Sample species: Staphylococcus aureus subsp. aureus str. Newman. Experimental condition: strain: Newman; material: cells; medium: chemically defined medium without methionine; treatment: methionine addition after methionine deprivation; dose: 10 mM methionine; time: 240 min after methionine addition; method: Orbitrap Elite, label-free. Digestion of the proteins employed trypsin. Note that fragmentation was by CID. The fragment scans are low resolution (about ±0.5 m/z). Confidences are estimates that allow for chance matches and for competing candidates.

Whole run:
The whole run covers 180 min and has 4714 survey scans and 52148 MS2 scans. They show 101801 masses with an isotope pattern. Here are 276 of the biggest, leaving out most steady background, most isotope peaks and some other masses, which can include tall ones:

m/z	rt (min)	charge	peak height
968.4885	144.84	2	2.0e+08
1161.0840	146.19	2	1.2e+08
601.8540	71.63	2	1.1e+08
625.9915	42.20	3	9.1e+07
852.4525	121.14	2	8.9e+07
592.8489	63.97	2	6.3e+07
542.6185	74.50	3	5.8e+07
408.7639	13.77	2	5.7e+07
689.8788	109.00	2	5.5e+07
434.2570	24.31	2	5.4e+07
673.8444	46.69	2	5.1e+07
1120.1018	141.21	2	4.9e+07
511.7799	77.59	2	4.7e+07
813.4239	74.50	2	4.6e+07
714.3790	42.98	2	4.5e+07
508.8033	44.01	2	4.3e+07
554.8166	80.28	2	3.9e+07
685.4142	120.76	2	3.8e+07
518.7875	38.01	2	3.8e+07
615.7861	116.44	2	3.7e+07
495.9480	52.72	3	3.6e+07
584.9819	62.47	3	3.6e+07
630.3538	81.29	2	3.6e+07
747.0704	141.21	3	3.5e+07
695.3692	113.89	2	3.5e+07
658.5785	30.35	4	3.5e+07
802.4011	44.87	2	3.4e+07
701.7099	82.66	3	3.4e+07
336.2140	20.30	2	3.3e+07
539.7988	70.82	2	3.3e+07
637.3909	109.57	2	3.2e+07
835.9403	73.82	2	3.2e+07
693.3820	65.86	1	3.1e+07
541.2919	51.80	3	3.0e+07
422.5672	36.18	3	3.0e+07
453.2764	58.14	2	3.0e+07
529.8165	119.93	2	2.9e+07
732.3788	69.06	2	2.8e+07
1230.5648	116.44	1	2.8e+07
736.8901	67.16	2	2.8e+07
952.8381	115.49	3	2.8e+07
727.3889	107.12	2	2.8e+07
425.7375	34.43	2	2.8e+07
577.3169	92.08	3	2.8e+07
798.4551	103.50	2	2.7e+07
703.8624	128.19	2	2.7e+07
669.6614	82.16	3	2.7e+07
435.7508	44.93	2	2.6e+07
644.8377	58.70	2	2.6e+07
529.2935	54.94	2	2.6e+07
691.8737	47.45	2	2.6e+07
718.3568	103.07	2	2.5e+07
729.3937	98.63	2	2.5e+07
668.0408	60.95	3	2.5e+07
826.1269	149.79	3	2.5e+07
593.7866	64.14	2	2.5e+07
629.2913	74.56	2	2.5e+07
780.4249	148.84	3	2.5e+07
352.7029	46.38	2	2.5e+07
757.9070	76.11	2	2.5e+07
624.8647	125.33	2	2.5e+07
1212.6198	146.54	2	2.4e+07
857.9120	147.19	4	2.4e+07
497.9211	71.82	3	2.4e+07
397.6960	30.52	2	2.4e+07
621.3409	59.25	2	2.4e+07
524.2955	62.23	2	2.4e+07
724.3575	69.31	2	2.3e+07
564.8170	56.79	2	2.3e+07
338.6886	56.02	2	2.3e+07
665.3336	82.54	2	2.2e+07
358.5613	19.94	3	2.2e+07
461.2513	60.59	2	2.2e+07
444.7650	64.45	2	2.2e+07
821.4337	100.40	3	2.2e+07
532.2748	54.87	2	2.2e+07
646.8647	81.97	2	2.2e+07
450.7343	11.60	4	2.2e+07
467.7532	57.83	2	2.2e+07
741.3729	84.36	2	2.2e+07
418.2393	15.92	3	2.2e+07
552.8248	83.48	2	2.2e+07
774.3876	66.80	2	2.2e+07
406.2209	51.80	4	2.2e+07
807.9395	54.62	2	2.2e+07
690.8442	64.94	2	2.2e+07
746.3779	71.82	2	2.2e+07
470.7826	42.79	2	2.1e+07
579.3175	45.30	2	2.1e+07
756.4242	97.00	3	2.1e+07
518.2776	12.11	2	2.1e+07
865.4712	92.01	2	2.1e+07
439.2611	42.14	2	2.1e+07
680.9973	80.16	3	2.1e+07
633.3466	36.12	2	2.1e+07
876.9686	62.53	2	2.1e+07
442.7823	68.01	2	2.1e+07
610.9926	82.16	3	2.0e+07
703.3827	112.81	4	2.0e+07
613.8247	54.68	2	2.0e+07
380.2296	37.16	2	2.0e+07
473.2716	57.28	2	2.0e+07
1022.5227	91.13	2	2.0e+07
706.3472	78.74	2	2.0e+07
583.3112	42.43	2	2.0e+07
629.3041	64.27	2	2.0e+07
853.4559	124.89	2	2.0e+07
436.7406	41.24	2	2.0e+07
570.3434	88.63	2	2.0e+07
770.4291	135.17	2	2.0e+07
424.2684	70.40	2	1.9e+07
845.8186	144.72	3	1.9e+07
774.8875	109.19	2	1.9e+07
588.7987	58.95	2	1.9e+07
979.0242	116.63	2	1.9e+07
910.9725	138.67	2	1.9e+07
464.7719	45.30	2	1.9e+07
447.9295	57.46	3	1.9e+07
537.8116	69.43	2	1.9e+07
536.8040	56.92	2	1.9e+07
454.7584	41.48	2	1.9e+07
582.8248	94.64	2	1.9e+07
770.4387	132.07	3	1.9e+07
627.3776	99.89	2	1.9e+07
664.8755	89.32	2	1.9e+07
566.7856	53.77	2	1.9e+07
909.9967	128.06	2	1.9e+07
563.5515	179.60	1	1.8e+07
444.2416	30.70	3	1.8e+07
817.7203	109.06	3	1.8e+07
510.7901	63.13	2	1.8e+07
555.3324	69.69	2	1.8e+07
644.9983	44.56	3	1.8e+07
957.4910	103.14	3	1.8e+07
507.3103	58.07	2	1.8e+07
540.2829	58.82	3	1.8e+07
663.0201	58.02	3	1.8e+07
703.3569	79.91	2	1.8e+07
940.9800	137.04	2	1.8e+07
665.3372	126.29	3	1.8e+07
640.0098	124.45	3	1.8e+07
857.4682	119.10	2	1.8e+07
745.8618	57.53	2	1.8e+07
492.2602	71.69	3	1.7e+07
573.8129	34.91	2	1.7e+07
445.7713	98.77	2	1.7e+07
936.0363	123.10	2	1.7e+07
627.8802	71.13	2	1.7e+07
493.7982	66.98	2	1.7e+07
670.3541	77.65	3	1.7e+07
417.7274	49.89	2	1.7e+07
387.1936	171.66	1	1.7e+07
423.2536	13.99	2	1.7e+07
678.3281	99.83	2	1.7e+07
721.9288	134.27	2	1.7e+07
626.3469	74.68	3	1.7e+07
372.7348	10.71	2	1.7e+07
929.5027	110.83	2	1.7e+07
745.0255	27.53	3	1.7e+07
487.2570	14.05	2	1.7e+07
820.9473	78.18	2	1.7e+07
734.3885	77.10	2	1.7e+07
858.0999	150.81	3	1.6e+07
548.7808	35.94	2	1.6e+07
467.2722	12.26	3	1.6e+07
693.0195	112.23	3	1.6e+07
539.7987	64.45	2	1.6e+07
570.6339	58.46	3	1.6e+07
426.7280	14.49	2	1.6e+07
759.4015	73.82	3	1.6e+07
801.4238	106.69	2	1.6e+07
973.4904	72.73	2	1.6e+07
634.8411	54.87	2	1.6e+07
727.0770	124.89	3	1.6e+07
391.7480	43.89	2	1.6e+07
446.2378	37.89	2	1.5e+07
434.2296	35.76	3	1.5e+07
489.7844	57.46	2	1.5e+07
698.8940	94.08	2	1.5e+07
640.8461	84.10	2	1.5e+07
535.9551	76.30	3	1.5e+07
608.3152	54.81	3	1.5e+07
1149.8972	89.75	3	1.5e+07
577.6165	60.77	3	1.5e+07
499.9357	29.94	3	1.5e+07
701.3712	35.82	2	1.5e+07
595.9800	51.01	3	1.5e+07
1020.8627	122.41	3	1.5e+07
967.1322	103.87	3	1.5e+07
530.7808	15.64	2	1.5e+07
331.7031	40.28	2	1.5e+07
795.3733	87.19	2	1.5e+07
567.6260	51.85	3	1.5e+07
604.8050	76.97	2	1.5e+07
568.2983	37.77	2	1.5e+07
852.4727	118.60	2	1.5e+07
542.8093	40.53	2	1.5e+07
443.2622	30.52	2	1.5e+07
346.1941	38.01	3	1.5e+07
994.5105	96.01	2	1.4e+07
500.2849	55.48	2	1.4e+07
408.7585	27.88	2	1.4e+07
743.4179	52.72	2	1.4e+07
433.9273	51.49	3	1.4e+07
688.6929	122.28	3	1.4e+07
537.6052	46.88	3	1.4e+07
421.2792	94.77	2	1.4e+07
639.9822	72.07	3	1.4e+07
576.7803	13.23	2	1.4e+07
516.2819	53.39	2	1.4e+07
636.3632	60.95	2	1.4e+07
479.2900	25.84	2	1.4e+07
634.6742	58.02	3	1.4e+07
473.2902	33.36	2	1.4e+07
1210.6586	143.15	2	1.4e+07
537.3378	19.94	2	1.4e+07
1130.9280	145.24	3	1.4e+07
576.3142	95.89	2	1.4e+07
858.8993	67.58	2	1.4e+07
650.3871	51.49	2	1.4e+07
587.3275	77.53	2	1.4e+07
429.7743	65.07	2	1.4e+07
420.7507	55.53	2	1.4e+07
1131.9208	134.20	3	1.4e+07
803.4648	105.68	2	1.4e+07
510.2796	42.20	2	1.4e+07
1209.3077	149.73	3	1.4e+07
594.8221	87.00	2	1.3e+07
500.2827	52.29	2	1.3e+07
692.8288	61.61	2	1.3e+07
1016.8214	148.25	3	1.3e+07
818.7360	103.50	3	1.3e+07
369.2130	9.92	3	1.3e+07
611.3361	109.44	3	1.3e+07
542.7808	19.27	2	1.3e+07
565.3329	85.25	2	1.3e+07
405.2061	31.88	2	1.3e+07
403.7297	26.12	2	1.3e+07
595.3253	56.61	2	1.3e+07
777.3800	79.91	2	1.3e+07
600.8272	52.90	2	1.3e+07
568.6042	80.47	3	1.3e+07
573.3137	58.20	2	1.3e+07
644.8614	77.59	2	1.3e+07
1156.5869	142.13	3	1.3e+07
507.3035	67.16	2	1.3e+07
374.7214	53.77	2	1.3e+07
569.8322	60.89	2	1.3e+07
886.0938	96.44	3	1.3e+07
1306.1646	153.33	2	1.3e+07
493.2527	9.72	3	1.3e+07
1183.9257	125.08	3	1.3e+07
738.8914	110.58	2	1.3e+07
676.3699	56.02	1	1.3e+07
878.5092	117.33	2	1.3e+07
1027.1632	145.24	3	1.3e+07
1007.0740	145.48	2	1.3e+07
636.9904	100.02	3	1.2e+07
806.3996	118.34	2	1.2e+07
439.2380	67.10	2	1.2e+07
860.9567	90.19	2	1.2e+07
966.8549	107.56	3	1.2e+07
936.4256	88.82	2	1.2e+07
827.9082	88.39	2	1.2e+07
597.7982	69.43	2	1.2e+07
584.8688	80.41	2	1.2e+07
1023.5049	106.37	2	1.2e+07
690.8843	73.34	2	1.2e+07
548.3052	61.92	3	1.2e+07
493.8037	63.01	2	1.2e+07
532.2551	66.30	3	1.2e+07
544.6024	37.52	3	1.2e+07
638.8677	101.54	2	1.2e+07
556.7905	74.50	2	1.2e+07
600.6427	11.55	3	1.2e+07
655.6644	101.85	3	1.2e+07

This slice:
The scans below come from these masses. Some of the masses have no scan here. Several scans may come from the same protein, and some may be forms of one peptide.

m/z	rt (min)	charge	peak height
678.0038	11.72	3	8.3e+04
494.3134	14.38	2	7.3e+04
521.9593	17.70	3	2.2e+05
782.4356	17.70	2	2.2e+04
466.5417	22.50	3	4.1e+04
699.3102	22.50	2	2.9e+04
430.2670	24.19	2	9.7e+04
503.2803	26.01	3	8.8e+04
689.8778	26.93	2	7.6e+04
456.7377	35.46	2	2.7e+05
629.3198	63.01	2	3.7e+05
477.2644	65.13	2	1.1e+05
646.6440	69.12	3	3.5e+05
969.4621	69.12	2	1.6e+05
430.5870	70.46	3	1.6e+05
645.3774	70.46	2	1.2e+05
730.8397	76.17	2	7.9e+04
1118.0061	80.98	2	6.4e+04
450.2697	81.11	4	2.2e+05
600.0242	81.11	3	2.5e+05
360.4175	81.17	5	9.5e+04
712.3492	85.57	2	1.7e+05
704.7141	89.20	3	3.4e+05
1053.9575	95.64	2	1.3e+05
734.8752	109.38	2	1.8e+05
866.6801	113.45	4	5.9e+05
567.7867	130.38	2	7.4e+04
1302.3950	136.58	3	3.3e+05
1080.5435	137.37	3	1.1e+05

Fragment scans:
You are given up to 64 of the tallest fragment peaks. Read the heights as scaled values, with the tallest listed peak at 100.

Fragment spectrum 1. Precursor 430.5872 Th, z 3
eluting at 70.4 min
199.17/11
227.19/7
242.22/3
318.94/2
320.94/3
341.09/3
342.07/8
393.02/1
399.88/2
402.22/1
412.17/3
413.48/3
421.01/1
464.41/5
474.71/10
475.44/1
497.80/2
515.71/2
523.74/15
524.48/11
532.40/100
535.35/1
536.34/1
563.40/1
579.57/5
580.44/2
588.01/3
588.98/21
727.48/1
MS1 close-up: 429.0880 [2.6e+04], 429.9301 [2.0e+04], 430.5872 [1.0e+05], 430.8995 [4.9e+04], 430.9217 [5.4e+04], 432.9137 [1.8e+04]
Sequences that fit:
- IIDGKEAVGFLK (prob. 99%)
Annotated peaks:
199.17 a2
227.19 b2
242.22 y2-H2O
342.07 b3
464.41 y4
474.71 y9++
523.74 y10-NH3++ or y10-H2O++
532.40 y10++
588.98 y11++
727.48 b7

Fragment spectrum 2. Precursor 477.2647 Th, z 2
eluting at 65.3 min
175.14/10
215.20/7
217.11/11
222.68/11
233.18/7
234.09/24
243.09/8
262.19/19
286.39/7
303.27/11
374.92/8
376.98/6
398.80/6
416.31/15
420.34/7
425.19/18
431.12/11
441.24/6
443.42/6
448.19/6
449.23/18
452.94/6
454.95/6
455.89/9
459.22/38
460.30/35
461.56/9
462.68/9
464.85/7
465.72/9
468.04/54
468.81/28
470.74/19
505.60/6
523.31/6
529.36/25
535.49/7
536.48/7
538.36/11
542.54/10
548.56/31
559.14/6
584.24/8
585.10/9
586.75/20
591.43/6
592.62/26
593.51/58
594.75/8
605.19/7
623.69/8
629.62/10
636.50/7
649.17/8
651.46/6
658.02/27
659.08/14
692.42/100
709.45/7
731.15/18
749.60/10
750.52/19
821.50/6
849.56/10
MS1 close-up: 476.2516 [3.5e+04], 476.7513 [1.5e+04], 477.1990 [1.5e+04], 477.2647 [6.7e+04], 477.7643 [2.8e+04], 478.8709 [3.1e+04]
Sequences that fit:
- NFYLIQR (prob. 99%)
Annotated peaks:
175.14 y1
234.09 a2
262.19 b2
303.27 y2
416.31 y3
420.34 y6++
425.19 b3
468.04 prec-H2O++
529.36 y4
538.36 b4
651.46 b5
692.42 y5
821.50 y6-H2O

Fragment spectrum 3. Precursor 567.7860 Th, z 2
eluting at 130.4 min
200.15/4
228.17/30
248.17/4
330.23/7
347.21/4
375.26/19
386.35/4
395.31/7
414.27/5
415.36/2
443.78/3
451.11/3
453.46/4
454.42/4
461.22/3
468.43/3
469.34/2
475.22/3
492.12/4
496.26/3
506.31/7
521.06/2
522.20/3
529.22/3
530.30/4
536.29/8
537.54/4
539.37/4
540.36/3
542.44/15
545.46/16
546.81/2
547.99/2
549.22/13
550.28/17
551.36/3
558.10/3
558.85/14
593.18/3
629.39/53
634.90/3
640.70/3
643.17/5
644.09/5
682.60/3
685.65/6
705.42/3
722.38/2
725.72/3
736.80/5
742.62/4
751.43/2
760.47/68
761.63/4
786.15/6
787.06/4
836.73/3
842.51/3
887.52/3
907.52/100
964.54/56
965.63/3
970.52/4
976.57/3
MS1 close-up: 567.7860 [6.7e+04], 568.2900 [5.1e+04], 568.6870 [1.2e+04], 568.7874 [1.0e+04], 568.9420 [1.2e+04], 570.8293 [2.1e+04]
Sequences that fit:
- [Carbamidomethyl]-LGFMSFFTK (prob. 75%)
Annotated peaks:
200.15 a2
228.17 b2
248.17 y2
347.21 a3
375.26 b3
395.31 y3
506.31 b4
542.44 y4
558.85 prec-H2O++
629.39 y5
722.38 b6-H2O
760.47 y6
761.63 y6 M+1
887.52 b7
907.52 y7
964.54 y8
965.63 y8 M+1
970.52 b8-H2O

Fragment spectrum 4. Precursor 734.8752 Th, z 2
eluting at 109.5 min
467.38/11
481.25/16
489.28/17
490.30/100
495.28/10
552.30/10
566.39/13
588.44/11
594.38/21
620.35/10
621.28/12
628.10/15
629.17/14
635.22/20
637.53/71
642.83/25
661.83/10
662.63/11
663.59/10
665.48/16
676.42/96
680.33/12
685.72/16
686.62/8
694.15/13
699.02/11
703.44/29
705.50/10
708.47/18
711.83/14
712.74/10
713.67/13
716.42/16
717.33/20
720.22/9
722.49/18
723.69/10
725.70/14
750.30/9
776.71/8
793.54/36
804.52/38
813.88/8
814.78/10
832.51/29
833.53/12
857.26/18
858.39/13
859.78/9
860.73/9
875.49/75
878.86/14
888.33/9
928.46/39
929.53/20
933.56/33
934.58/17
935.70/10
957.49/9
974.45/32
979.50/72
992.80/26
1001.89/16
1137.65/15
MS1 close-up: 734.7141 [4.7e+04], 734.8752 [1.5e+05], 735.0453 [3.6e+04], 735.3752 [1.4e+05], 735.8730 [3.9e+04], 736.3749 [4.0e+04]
Sequences that fit:
- IAFYVAQWPMSR (prob. 99%)
Annotated peaks:
467.38 a4
490.30 y4
495.28 b4
566.39 a5
594.38 b5
665.48 b6
676.42 y5
793.54 b7
804.52 y6
875.49 y7
974.45 y8
979.50 b8
1137.65 y9

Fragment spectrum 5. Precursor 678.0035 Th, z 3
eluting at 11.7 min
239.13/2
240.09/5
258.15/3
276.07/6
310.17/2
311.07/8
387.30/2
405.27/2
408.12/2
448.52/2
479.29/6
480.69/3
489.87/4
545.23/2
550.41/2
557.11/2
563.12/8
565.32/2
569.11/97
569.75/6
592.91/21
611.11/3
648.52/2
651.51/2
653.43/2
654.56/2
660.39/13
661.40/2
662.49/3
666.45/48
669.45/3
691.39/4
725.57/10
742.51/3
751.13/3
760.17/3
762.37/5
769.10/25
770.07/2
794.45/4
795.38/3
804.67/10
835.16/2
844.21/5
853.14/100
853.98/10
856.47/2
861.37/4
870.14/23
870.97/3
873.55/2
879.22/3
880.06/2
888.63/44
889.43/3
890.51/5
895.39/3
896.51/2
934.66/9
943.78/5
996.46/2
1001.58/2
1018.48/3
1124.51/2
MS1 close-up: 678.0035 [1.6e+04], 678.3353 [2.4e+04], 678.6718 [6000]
Sequences that fit:
- QQAPASTQTTQQASAKEEK (prob. 99%)
Annotated peaks:
239.13 b2-H2O
240.09 b2-NH3
276.07 y2
310.17 b3-H2O
479.29 b5-NH3
565.32 b6-H2O
569.11 y16+++
592.91 y17+++
611.11 y11++
691.39 y6
725.57 y13++
762.37 y7
769.10 y14++
794.45 b8-H2O
804.67 y15++
853.14 y16++
870.14 b17-H2O++
888.63 y17++
890.51 y8
895.39 b9-H2O
896.51 b9-H2O M+1
934.66 b18-H2O++
1018.48 y9

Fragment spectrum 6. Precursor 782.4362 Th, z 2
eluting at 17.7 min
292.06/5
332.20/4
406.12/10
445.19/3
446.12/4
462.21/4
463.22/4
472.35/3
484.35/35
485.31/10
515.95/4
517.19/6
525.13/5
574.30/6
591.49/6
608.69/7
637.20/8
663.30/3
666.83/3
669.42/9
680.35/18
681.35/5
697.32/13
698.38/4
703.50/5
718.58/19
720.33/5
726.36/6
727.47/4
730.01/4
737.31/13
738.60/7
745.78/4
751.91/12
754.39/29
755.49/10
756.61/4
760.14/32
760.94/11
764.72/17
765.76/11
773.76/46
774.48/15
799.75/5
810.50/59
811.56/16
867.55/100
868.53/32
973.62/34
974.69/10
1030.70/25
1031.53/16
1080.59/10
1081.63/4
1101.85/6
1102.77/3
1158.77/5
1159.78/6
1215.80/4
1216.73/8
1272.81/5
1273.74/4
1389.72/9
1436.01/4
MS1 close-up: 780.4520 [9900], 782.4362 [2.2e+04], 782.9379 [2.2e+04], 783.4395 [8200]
Sequences that fit:
- KYNQYPTK[Carbamidomethyl]PVIR (prob. 65%)
Annotated peaks:
292.06 b2
406.12 b3
484.35 y4
485.31 y4 M+1
515.95 y8++
517.19 b4-NH3
637.20 y10++
669.42 y5
680.35 b5-NH3
681.35 b5-NH3 M+1
697.32 b5
698.38 b5 M+1
718.58 y11++
773.76 prec-H2O++
867.55 y7
868.53 y7 M+1
1030.70 y8
1031.53 y8 M+1
1080.59 b8
1081.63 b8 M+1
1158.77 y9
1272.81 y10
1273.74 y10 M+1
1389.72 b11

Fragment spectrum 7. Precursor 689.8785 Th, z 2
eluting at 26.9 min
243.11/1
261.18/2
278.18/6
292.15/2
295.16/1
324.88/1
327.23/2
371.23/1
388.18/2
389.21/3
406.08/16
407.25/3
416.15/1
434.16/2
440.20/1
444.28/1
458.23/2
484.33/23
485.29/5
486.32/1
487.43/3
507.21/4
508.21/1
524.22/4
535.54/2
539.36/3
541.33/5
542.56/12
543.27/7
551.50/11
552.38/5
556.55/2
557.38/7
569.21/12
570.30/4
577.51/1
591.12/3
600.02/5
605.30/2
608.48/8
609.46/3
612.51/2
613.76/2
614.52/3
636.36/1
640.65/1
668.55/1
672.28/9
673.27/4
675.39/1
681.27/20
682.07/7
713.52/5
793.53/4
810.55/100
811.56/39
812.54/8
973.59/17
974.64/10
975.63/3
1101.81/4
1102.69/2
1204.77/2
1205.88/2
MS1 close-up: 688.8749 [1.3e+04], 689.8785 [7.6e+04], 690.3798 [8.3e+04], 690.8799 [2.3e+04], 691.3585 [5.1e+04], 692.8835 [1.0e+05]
Sequences that fit:
- YNQYPTKPVIR (prob. 99%)
Annotated peaks:
278.18 b2
388.18 b3-H2O
389.21 b3-NH3
406.08 b3 or y7++
484.33 y4
485.29 y4 M+1
487.43 y8++
541.33 a4
542.56 y9-H2O++
551.50 y9++
569.21 b4
570.30 b4 M+1
608.48 y10++
612.51 y5
713.52 y6
793.53 y7-NH3
810.55 y7
811.56 y7 M+1
973.59 y8
974.64 y8 M+1
1204.77 b10
1205.88 b10 M+1

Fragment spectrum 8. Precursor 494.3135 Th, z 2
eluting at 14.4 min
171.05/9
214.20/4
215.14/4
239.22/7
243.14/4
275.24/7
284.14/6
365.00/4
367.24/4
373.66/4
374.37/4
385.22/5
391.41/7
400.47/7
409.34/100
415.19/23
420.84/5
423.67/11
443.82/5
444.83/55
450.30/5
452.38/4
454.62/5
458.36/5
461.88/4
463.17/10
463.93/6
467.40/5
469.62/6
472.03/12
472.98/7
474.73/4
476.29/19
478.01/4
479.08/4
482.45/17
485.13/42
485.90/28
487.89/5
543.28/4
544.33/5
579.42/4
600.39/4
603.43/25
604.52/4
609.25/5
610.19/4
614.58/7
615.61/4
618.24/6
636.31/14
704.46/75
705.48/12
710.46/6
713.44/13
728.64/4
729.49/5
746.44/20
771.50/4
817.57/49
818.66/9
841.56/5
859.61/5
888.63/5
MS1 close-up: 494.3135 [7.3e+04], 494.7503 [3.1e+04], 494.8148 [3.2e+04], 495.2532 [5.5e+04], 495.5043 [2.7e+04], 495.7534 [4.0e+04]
Sequences that fit:
- VAITTQVKK (prob. 99%)
Annotated peaks:
171.05 b2
275.24 y2
284.14 b3
367.24 b4-H2O
374.37 y3
385.22 b4
409.34 y7++
444.83 y8++
458.36 a5
485.13 prec-H2O++
603.43 y5
604.52 y5 M+1
704.46 y6
705.48 y6 M+1
713.44 b7
817.57 y7
818.66 y7 M+1
841.56 b8
888.63 y8

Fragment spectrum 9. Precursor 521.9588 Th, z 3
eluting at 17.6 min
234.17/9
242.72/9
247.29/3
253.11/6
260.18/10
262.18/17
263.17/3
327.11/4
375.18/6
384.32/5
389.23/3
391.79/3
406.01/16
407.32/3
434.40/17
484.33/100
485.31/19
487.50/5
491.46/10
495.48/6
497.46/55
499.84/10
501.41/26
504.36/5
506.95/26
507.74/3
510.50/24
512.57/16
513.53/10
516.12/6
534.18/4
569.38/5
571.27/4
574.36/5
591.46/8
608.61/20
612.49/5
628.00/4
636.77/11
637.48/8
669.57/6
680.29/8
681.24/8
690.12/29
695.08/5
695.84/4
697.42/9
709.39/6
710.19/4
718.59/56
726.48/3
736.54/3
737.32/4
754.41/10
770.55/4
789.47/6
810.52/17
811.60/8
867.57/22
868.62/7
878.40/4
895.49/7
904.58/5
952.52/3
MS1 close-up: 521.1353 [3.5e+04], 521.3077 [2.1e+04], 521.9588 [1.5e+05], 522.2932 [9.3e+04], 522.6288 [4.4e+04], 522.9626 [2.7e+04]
Sequences that fit:
- KYNQYPTK[Carbamidomethyl]PVIR (prob. 70%)
Annotated peaks:
242.72 y4++
434.40 y7++
484.33 y4
485.31 y4 M+1
506.95 y8-H2O++
534.18 b4
636.77 y10++
669.57 y5
680.29 b5-NH3
697.42 b5
718.59 y11++
770.55 y6
867.57 y7
868.62 y7 M+1
895.49 b7

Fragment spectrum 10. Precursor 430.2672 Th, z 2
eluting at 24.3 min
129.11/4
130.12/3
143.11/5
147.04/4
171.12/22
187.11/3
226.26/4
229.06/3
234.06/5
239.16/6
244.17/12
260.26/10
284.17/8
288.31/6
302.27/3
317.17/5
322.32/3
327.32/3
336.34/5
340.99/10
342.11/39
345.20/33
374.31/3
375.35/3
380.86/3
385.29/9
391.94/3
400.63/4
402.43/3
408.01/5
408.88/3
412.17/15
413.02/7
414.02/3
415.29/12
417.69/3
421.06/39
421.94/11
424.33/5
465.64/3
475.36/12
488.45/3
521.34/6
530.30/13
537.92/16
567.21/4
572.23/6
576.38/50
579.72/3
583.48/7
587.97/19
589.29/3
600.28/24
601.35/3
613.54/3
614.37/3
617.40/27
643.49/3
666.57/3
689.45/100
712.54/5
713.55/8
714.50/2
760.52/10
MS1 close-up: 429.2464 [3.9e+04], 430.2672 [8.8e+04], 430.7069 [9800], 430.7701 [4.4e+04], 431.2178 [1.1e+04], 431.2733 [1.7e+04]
Relative to scan 8, this peptide measures about 128.09 Da lighter. Recurring here: that scan's b2, b3, b4 and b7. Moved by the same mass, divided by the ion's charge: that scan's y5 to 475.36 (y4 here), y6 to 576.38 (y5 here), y7 to 689.45 (y6 here), y7++ to 345.20 (y6++ here), y8 to 760.52 (y7 here).
Sequences that fit:
- VAITTQVK (prob. 99%)
Annotated peaks:
129.11 y1-H2O
143.11 a2
171.12 b2
284.17 b3
345.20 y6++
374.31 y3
385.29 b4
421.06 prec-H2O++
475.36 y4
576.38 y5
689.45 y6
713.55 b7
714.50 b7 M+1
760.52 y7

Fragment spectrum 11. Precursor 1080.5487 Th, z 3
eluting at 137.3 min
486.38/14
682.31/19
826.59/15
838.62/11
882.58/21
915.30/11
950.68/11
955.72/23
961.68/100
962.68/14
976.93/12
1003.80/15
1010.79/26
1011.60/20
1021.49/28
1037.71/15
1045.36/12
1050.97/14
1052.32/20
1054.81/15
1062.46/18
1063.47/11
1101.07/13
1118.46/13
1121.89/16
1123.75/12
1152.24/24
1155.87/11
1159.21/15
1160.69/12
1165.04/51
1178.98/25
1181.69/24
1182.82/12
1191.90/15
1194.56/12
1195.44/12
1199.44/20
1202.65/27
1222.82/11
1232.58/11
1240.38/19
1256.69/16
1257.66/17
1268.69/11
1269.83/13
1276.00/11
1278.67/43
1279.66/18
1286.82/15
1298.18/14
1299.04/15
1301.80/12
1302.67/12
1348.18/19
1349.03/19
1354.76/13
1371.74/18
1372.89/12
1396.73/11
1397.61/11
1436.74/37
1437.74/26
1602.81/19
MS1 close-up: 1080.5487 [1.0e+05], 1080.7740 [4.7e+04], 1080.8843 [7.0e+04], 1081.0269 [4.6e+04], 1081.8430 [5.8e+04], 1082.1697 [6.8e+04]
Sequences that fit:
- IMTTLLSKDPDYIQGYLYLQSLYENEK at M+1 (prob. 90%)
Annotated peaks:
682.31 y5
882.58 y7
1003.80 b9 or y16-H2O++
1010.79 y8
1011.60 y8 M+1
1123.75 y9
1222.82 b21++
1240.38 y20++
1268.69 y10-H2O
1278.67 b22++
1286.82 y10
1396.73 y23++

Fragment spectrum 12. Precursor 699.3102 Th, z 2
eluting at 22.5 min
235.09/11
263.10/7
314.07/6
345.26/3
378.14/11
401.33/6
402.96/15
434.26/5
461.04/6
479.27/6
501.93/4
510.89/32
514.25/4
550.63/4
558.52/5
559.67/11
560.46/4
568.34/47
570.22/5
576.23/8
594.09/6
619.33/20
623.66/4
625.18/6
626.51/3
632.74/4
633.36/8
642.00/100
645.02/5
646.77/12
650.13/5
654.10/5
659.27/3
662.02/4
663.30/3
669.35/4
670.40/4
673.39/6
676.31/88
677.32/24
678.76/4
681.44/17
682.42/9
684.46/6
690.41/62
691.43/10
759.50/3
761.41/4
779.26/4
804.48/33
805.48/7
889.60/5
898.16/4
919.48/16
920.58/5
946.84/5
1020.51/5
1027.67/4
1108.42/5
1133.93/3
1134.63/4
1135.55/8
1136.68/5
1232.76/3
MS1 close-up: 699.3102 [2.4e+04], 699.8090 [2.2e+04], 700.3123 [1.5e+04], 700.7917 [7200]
Sequences that fit:
- DFDTDKGGQC[Carbamidomethyl]VR (prob. 99%)
Annotated peaks:
235.09 a2
263.10 b2
378.14 b3
402.96 y7++
434.26 y3
479.27 b4
510.89 y9++
568.34 y10++
576.23 b5-H2O
594.09 b5
619.33 y5
642.00 y11++
659.27 y6-NH3
676.31 y6
677.32 y6 M+1
690.41 prec-H2O++
761.41 b7-H2O
779.26 b7
804.48 y7
805.48 y7 M+1
919.48 y8
920.58 y8 M+1
1020.51 y9
1135.55 y10
1136.68 y10 M+1

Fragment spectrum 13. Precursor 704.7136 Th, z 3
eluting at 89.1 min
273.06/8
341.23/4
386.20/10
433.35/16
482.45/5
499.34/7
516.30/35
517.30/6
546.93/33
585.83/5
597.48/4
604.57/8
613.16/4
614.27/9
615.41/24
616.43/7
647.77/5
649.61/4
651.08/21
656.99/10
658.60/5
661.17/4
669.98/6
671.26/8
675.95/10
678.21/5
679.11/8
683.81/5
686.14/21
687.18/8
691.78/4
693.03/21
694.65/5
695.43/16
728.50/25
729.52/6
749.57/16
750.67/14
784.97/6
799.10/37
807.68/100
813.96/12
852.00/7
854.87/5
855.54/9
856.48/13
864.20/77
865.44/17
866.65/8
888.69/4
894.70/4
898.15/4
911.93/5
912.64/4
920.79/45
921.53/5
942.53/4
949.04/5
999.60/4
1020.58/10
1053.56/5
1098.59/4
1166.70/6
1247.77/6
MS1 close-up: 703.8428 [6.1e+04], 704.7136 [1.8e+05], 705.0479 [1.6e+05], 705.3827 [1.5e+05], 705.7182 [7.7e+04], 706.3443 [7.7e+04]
Sequences that fit:
- SGQLINEYDKVHLVPMLR (prob. 99%)
Annotated peaks:
273.06 b3
386.20 b4
433.35 y7++
516.30 y4
517.30 y4 M+1
546.93 y9++
604.57 y10++
614.27 y15+++
615.41 y5
616.43 y5 M+1
656.99 y16+++
675.95 y17+++
686.14 y11++
693.03 b12++
728.50 y6
729.52 y6 M+1
749.57 b13++
799.10 b14++
807.68 y13++
864.20 y14++
920.79 y15++
1020.58 b9
1247.77 b11

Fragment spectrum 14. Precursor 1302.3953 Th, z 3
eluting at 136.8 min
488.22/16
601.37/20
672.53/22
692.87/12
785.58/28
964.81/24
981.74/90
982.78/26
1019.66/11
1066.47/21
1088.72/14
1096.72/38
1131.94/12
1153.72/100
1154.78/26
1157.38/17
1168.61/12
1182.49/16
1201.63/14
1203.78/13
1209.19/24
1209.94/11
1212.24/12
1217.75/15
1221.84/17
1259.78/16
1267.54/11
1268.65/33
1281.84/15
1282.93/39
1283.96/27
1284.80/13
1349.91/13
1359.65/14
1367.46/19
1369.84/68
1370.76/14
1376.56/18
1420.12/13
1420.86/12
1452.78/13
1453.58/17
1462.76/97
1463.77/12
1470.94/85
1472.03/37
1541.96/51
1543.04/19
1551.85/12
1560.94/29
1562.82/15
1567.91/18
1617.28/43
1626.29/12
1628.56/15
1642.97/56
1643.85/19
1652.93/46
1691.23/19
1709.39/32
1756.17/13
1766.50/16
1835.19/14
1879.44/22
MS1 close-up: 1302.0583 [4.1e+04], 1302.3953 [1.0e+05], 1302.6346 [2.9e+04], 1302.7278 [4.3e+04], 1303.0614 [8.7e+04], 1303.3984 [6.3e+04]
Sequences that fit:
- LTGKPGVVLVTSGPGVSNLTTGLLTATSEGDPVLALGGQVK at M+1 (prob. 90%)
Annotated peaks:
601.37 y6
672.53 y7
785.58 y8
964.81 b10
981.74 y10
982.78 y10 M+1
1096.72 y11
1131.94 b24++
1153.72 y12
1154.78 y12 M+1
1182.49 b25++
1217.75 b26++
1221.84 y25++
1268.65 b27++
1282.93 y13
1283.96 y13 M+1
1367.46 b29-H2O++
1369.84 y14
1370.76 y14 M+1
1376.56 b29++
1453.58 b31-H2O++
1462.76 b31++
1470.94 y15 or y31++
1541.96 y16
1543.04 y16 M+1
1567.91 y33-H2O++
1617.28 b34++
1642.97 y17
1643.85 y17 M+1
1709.39 b36++
1756.17 y18

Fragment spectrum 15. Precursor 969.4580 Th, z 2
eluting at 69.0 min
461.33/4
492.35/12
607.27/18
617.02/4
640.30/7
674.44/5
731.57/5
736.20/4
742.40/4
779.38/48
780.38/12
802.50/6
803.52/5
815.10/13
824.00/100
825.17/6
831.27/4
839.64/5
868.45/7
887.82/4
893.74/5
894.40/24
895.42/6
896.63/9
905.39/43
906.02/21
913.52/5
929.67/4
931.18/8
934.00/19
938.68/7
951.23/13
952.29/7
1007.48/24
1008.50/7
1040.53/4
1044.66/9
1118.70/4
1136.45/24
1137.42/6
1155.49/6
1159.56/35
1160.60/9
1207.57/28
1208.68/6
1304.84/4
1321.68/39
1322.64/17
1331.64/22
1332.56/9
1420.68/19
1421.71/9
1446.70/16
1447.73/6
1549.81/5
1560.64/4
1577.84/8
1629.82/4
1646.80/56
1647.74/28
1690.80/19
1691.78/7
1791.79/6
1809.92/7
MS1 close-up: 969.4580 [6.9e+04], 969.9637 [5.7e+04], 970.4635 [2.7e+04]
Sequences that fit:
- KYPEVNAEIDGDDMITK (prob. 99%)
Annotated peaks:
492.35 y4
607.27 y5
731.57 b6
779.38 y7
780.38 y7 M+1
802.50 b7
815.10 y15-H2O++
824.00 y15++
894.40 y8
895.42 y8 M+1
896.63 b16++ or y16-H2O++
905.39 y16++
913.52 b8-H2O
1007.48 y9
1008.50 y9 M+1
1044.66 b9
1136.45 y10
1137.42 y10 M+1
1159.56 b10
1160.60 b10 M+1
1207.57 y11
1208.68 y11 M+1
1321.68 y12
1322.64 y12 M+1
1331.64 b12
1332.56 b12 M+1
1420.68 y13
1421.71 y13 M+1
1446.70 b13
1447.73 b13 M+1
1549.81 y14
1560.64 b14-NH3
1577.84 b14
1629.82 y15-NH3
1646.80 y15
1647.74 y15 M+1
1690.80 b15
1691.78 b15 M+1
1809.92 y16

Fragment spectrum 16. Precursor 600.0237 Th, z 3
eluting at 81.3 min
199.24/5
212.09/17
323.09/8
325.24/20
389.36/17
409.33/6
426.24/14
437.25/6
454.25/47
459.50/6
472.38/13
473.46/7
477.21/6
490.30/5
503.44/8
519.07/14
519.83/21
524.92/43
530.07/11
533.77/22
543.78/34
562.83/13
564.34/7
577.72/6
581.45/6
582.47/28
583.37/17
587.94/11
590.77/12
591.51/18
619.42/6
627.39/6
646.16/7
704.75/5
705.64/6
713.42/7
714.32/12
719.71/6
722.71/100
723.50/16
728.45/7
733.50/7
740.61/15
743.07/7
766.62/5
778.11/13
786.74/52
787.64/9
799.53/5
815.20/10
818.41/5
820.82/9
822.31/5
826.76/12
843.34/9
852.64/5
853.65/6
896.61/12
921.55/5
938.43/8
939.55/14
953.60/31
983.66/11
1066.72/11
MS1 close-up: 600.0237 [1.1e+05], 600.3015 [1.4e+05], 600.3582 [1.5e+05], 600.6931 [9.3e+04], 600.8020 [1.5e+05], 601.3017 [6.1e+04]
Sequences that fit:
- LIKPELNHLIHELTK (prob. 99%)
Annotated peaks:
199.24 a2
490.30 y4
524.92 y13+++
530.07 b9++
543.78 y9-H2O++
564.34 b5-NH3
581.45 b5
627.39 y5
713.42 y12-H2O++
719.71 b12++
722.71 y12++
740.61 y6
786.74 y13++
826.76 b14++
843.34 y14++
853.65 y7

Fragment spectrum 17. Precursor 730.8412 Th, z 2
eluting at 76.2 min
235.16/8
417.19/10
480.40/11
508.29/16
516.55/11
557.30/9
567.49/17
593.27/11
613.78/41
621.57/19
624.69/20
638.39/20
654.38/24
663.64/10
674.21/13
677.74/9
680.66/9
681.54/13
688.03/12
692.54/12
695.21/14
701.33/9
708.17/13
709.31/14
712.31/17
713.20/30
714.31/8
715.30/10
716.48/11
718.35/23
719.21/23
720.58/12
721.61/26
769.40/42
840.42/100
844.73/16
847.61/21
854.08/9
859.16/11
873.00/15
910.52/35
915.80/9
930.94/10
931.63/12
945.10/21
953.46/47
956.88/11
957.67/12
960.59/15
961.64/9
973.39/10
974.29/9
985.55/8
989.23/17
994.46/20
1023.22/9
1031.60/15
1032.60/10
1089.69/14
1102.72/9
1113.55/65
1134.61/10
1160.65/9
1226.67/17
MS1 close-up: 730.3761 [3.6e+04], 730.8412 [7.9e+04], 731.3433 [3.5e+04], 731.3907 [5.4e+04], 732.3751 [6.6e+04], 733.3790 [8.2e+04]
Sequences that fit:
- YAIC[Carbamidomethyl]IADSSGEFK (prob. 99%)
Annotated peaks:
235.16 b2
480.40 y4
508.29 b4
557.30 y10++
567.49 y5
613.78 y11++
654.38 y6
692.54 b6
769.40 y7
840.42 y8
953.46 y9
1113.55 y10
1226.67 y11

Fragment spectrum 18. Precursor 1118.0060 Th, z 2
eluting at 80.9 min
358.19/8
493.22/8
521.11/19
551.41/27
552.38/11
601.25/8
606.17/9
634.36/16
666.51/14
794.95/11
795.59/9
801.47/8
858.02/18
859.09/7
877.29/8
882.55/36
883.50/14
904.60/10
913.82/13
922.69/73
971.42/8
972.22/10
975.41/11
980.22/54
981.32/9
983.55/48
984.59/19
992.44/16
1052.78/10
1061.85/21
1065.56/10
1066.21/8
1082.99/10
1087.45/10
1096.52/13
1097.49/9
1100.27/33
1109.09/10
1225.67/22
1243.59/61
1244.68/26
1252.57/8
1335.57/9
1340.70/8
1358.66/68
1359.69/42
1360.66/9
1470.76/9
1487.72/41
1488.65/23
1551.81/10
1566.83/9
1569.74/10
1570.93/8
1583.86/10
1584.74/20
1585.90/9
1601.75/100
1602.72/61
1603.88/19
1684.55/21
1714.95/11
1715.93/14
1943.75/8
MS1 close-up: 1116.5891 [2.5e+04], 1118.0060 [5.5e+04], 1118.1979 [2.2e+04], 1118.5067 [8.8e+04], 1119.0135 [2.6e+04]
Sequences that fit:
- LYDEINEDEMTSEDYLKK (prob. 99%)
Annotated peaks:
493.22 a4
551.41 y4
552.38 y4 M+1
634.36 b5
666.51 y5
795.59 y6
801.47 y13++
858.02 y14++
877.29 b7
882.55 y7
883.50 y7 M+1
922.69 y15++
975.41 b8-NH3
980.22 y16++
983.55 y8
984.59 y8 M+1
992.44 b8
1061.85 y17++
1096.52 y9-H2O
1097.49 y9-H2O M+1
1109.09 prec-H2O++
1225.67 y10-H2O
1243.59 y10
1244.68 y10 M+1
1252.57 b10
1335.57 b11-H2O
1340.70 y11-H2O
1358.66 y11
1359.69 y11 M+1
1470.76 y12-NH3
1487.72 y12
1488.65 y12 M+1
1569.74 b13
1570.93 b13 M+1
1584.74 y13-NH3
1585.90 y13-NH3 M+1
1601.75 y13
1602.72 y13 M+1
1714.95 y14
1715.93 y14 M+1
1943.75 b16-NH3

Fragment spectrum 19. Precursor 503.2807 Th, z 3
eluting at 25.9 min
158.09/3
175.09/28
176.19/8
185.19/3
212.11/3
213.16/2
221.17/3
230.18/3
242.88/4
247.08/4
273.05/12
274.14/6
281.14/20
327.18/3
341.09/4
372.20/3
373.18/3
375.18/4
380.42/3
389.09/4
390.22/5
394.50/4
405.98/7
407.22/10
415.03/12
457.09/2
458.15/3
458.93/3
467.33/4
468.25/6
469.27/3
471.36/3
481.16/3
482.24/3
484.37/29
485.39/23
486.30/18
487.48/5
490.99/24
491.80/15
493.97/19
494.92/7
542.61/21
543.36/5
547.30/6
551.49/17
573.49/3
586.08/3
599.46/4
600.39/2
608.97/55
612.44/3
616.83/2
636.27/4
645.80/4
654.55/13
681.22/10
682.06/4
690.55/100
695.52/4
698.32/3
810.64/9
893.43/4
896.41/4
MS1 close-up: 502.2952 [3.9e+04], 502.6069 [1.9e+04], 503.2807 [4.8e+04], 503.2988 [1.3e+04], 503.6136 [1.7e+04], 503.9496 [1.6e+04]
Against scan 7, the neutral mass is about 129.08 Da heavier. Shared peaks include scan 7's y4, y5, y7, y9++ and y10++. Moved by the same mass: scan 7's b2 to 407.22 (b3 here), b4 to 698.32 (b5 here).
Sequences that fit:
- KYN[Deamidated]QYPTKPVIR (prob. 99%)
Annotated peaks:
175.09 y1
405.98 y7++
407.22 b3
484.37 y4
542.61 y9-H2O++
551.49 y9++
608.97 y10++
612.44 y5
690.55 y11++
698.32 b5
810.64 y7
896.41 b7

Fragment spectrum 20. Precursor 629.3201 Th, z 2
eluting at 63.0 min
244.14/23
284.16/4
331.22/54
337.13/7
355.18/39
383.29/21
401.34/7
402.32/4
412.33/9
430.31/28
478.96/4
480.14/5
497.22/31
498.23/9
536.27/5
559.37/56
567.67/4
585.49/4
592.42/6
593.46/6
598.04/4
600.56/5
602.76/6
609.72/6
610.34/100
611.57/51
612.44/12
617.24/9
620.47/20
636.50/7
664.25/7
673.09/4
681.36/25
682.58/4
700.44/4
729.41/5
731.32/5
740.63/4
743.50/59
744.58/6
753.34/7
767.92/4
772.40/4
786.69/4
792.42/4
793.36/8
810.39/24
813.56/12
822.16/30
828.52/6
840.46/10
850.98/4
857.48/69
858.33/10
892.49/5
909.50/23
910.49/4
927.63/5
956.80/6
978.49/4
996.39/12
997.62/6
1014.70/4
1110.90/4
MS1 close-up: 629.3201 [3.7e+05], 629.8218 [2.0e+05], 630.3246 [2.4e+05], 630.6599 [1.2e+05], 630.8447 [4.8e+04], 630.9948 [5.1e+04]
Sequences that fit:
- EN[Deamidated]GVNLAEVSPK (prob. 98%)
Annotated peaks:
244.14 y2
284.16 b3-H2O
331.22 y3
383.29 b4-H2O
401.34 b4
412.33 y4-H2O
430.31 y4
478.96 y9++
497.22 b5-H2O
559.37 y5
610.34 b6-H2O
620.47 prec-H2O++
681.36 b7-H2O
743.50 y7
744.58 y7 M+1
810.39 b8-H2O
828.52 b8
840.46 y8-NH3
857.48 y8
858.33 y8 M+1
909.50 b9-H2O

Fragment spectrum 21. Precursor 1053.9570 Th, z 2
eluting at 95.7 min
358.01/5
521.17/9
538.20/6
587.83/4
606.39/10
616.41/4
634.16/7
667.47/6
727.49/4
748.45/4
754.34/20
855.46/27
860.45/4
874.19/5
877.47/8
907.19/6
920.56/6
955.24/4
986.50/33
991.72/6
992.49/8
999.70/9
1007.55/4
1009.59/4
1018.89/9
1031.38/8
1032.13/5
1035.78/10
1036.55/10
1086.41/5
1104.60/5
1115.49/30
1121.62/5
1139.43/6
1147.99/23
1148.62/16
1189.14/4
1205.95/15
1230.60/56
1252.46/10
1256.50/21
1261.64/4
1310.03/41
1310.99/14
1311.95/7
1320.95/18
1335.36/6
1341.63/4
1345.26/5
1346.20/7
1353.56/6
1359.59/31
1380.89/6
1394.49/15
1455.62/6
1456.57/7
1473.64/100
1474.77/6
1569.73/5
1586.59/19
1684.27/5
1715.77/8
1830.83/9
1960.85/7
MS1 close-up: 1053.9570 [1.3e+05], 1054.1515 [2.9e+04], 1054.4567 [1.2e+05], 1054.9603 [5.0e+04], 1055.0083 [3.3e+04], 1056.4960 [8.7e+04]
Relative to scan 18, the neutral mass is about 128.10 Da lighter. Shared peaks include that scan's b7, b8 and b10. Moved by the same mass: that scan's y5 to 538.20 (y4 here), y6 to 667.47 (y5 here), y7 to 754.34 (y6 here), y8 to 855.46 (y7 here), y10 to 1115.49 (y9 here).
Sequences that fit:
- LYDEINEDEMTSEDYLK (prob. 99%)
Annotated peaks:
521.17 b4
538.20 y4
606.39 a5
616.41 b5-H2O
667.47 y5
748.45 b6
754.34 y6
855.46 y7
860.45 b7-NH3
877.47 b7
986.50 y8
992.49 b8
1104.60 b9-NH3
1115.49 y9
1121.62 b9
1230.60 y10
1252.46 b10
1341.63 y11-H2O
1353.56 b11
1359.59 y11
1455.62 y12-H2O
1456.57 y12-NH3
1473.64 y12
1474.77 y12 M+1
1586.59 y13
1715.77 y14
1830.83 y15
1960.85 b16

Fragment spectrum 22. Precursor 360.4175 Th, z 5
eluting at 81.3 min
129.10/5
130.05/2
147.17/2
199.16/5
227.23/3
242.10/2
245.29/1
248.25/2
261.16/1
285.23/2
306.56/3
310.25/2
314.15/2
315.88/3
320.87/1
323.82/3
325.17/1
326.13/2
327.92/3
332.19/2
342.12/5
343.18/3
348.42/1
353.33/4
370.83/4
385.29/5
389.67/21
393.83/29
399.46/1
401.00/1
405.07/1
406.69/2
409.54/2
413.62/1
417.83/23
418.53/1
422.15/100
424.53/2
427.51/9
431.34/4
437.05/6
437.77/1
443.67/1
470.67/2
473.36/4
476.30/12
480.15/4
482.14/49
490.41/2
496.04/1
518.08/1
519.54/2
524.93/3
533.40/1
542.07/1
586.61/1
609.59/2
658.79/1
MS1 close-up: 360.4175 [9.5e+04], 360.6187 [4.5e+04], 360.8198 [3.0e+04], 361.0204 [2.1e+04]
Sequences that fit:
- LIKPELNHLIHELTK (prob. 99%)
Annotated peaks:
129.10 y1-H2O
199.16 a2
227.23 b2
427.51 y7++
476.30 y12-H2O+++ or y12-NH3+++
482.14 y12+++
490.41 y4

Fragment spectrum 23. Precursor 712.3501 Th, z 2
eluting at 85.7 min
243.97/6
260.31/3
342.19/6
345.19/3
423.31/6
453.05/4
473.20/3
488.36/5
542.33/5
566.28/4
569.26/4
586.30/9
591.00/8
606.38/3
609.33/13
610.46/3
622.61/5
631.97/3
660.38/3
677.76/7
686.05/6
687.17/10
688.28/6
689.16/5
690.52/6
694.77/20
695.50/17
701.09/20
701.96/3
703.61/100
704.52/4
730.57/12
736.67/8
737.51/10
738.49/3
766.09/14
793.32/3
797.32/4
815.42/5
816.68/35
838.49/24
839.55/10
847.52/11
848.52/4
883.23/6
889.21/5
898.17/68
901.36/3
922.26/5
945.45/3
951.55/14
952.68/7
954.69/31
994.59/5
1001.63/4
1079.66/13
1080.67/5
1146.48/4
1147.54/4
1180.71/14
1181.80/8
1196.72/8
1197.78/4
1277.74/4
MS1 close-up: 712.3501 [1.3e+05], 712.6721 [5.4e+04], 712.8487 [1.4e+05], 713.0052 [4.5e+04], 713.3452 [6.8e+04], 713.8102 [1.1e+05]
Sequences that fit:
- NETQITQWFEK (prob. 99%)
Annotated peaks:
345.19 b3
423.31 y3
473.20 b4
569.26 b5-NH3
586.30 b5
591.00 y9++
609.33 y4
610.46 y4 M+1
703.61 prec-H2O++
737.51 y5
738.49 y5 M+1
815.42 b7
838.49 y6
839.55 y6 M+1
951.55 y7
952.68 y7 M+1
1001.63 b8
1079.66 y8
1080.67 y8 M+1
1180.71 y9
1181.80 y9 M+1
1277.74 b10

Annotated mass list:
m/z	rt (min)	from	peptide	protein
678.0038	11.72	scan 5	QQAPASTQTTQQASAKEEK	a variant or close relative of odhB
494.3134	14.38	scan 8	VAITTQVKK	moaB
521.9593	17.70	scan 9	KYNQYPTK[Carbamidomethyl]PVIR (uncertain)	odhB, if the peptide is right
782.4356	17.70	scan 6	KYNQYPTK[Carbamidomethyl]PVIR (uncertain)	odhB, if the peptide is right
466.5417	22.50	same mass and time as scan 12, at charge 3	DFDTDKGGQC[Carbamidomethyl]VR	a variant or close relative of moaB
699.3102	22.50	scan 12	DFDTDKGGQC[Carbamidomethyl]VR	a variant or close relative of moaB
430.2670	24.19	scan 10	VAITTQVK	moaB
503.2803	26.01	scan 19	KYN[Deamidated]QYPTKPVIR	odhB
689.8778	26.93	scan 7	YNQYPTKPVIR	odhB
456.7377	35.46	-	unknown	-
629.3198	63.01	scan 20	EN[Deamidated]GVNLAEVSPK	odhB
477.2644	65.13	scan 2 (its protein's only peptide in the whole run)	NFYLIQR	tagG (rests on one peptide)
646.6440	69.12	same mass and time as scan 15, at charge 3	KYPEVNAEIDGDDMITK	odhB
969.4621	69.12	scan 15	KYPEVNAEIDGDDMITK	odhB
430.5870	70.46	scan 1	IIDGKEAVGFLK	odhB
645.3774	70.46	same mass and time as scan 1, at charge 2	IIDGKEAVGFLK	odhB
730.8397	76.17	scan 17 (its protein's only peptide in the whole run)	YAIC[Carbamidomethyl]IADSSGEFK	essC (rests on one peptide)
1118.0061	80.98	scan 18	LYDEINEDEMTSEDYLKK	Uncharacterized protein (A0A0H3KCT4)
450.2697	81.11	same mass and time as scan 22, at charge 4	LIKPELNHLIHELTK	moaB
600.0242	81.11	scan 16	LIKPELNHLIHELTK	moaB
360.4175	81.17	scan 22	LIKPELNHLIHELTK	moaB
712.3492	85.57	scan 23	NETQITQWFEK	Hydrolase in agr operon (P55177)
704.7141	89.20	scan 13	SGQLINEYDKVHLVPMLR	Hydrolase in agr operon (P55177)
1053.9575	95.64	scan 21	LYDEINEDEMTSEDYLK	Uncharacterized protein (A0A0H3KCT4)
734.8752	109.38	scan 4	IAFYVAQWPMSR	Hydrolase in agr operon (P55177)
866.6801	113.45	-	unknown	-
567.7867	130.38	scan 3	[Carbamidomethyl]-LGFMSFFTK (uncertain)	odhB, if the peptide is right
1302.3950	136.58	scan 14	LTGKPGVVLVTSGPGVSNLTTGLLTATSEGDPVLALGGQVK at M+1	-
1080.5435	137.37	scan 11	IMTTLLSKDPDYIQGYLYLQSLYENEK at M+1	Uncharacterized protein (A0A0H3KCT4)

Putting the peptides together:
- Scans 1, 5, 7, 15, 19 and 20: 6 peptides of Dihydrolipoyllysine-residue succinyltransferase component of 2-oxoglutarate dehydrogenase complex (odhB, Q99U75) or of its close relatives. Scans 3, 6 and 9 may belong here too.
- Scans 4, 13 and 23: 3 peptides of Hydrolase in agr operon (P55177). These scans cover residues 18-28, 101-118 and 165-176 of its 261 residues.
- Scans 8, 10, 12, 16 and 22: 4 peptides of Molybdenum cofactor biosynthesis protein B (moaB, P65406) or of its close relatives.
- Scans 11, 18 and 21: 3 peptides of Uncharacterized protein (NWMN_1374, A0A0H3KCT4). These scans cover residues 189-206 and 222-248 of its 414 residues.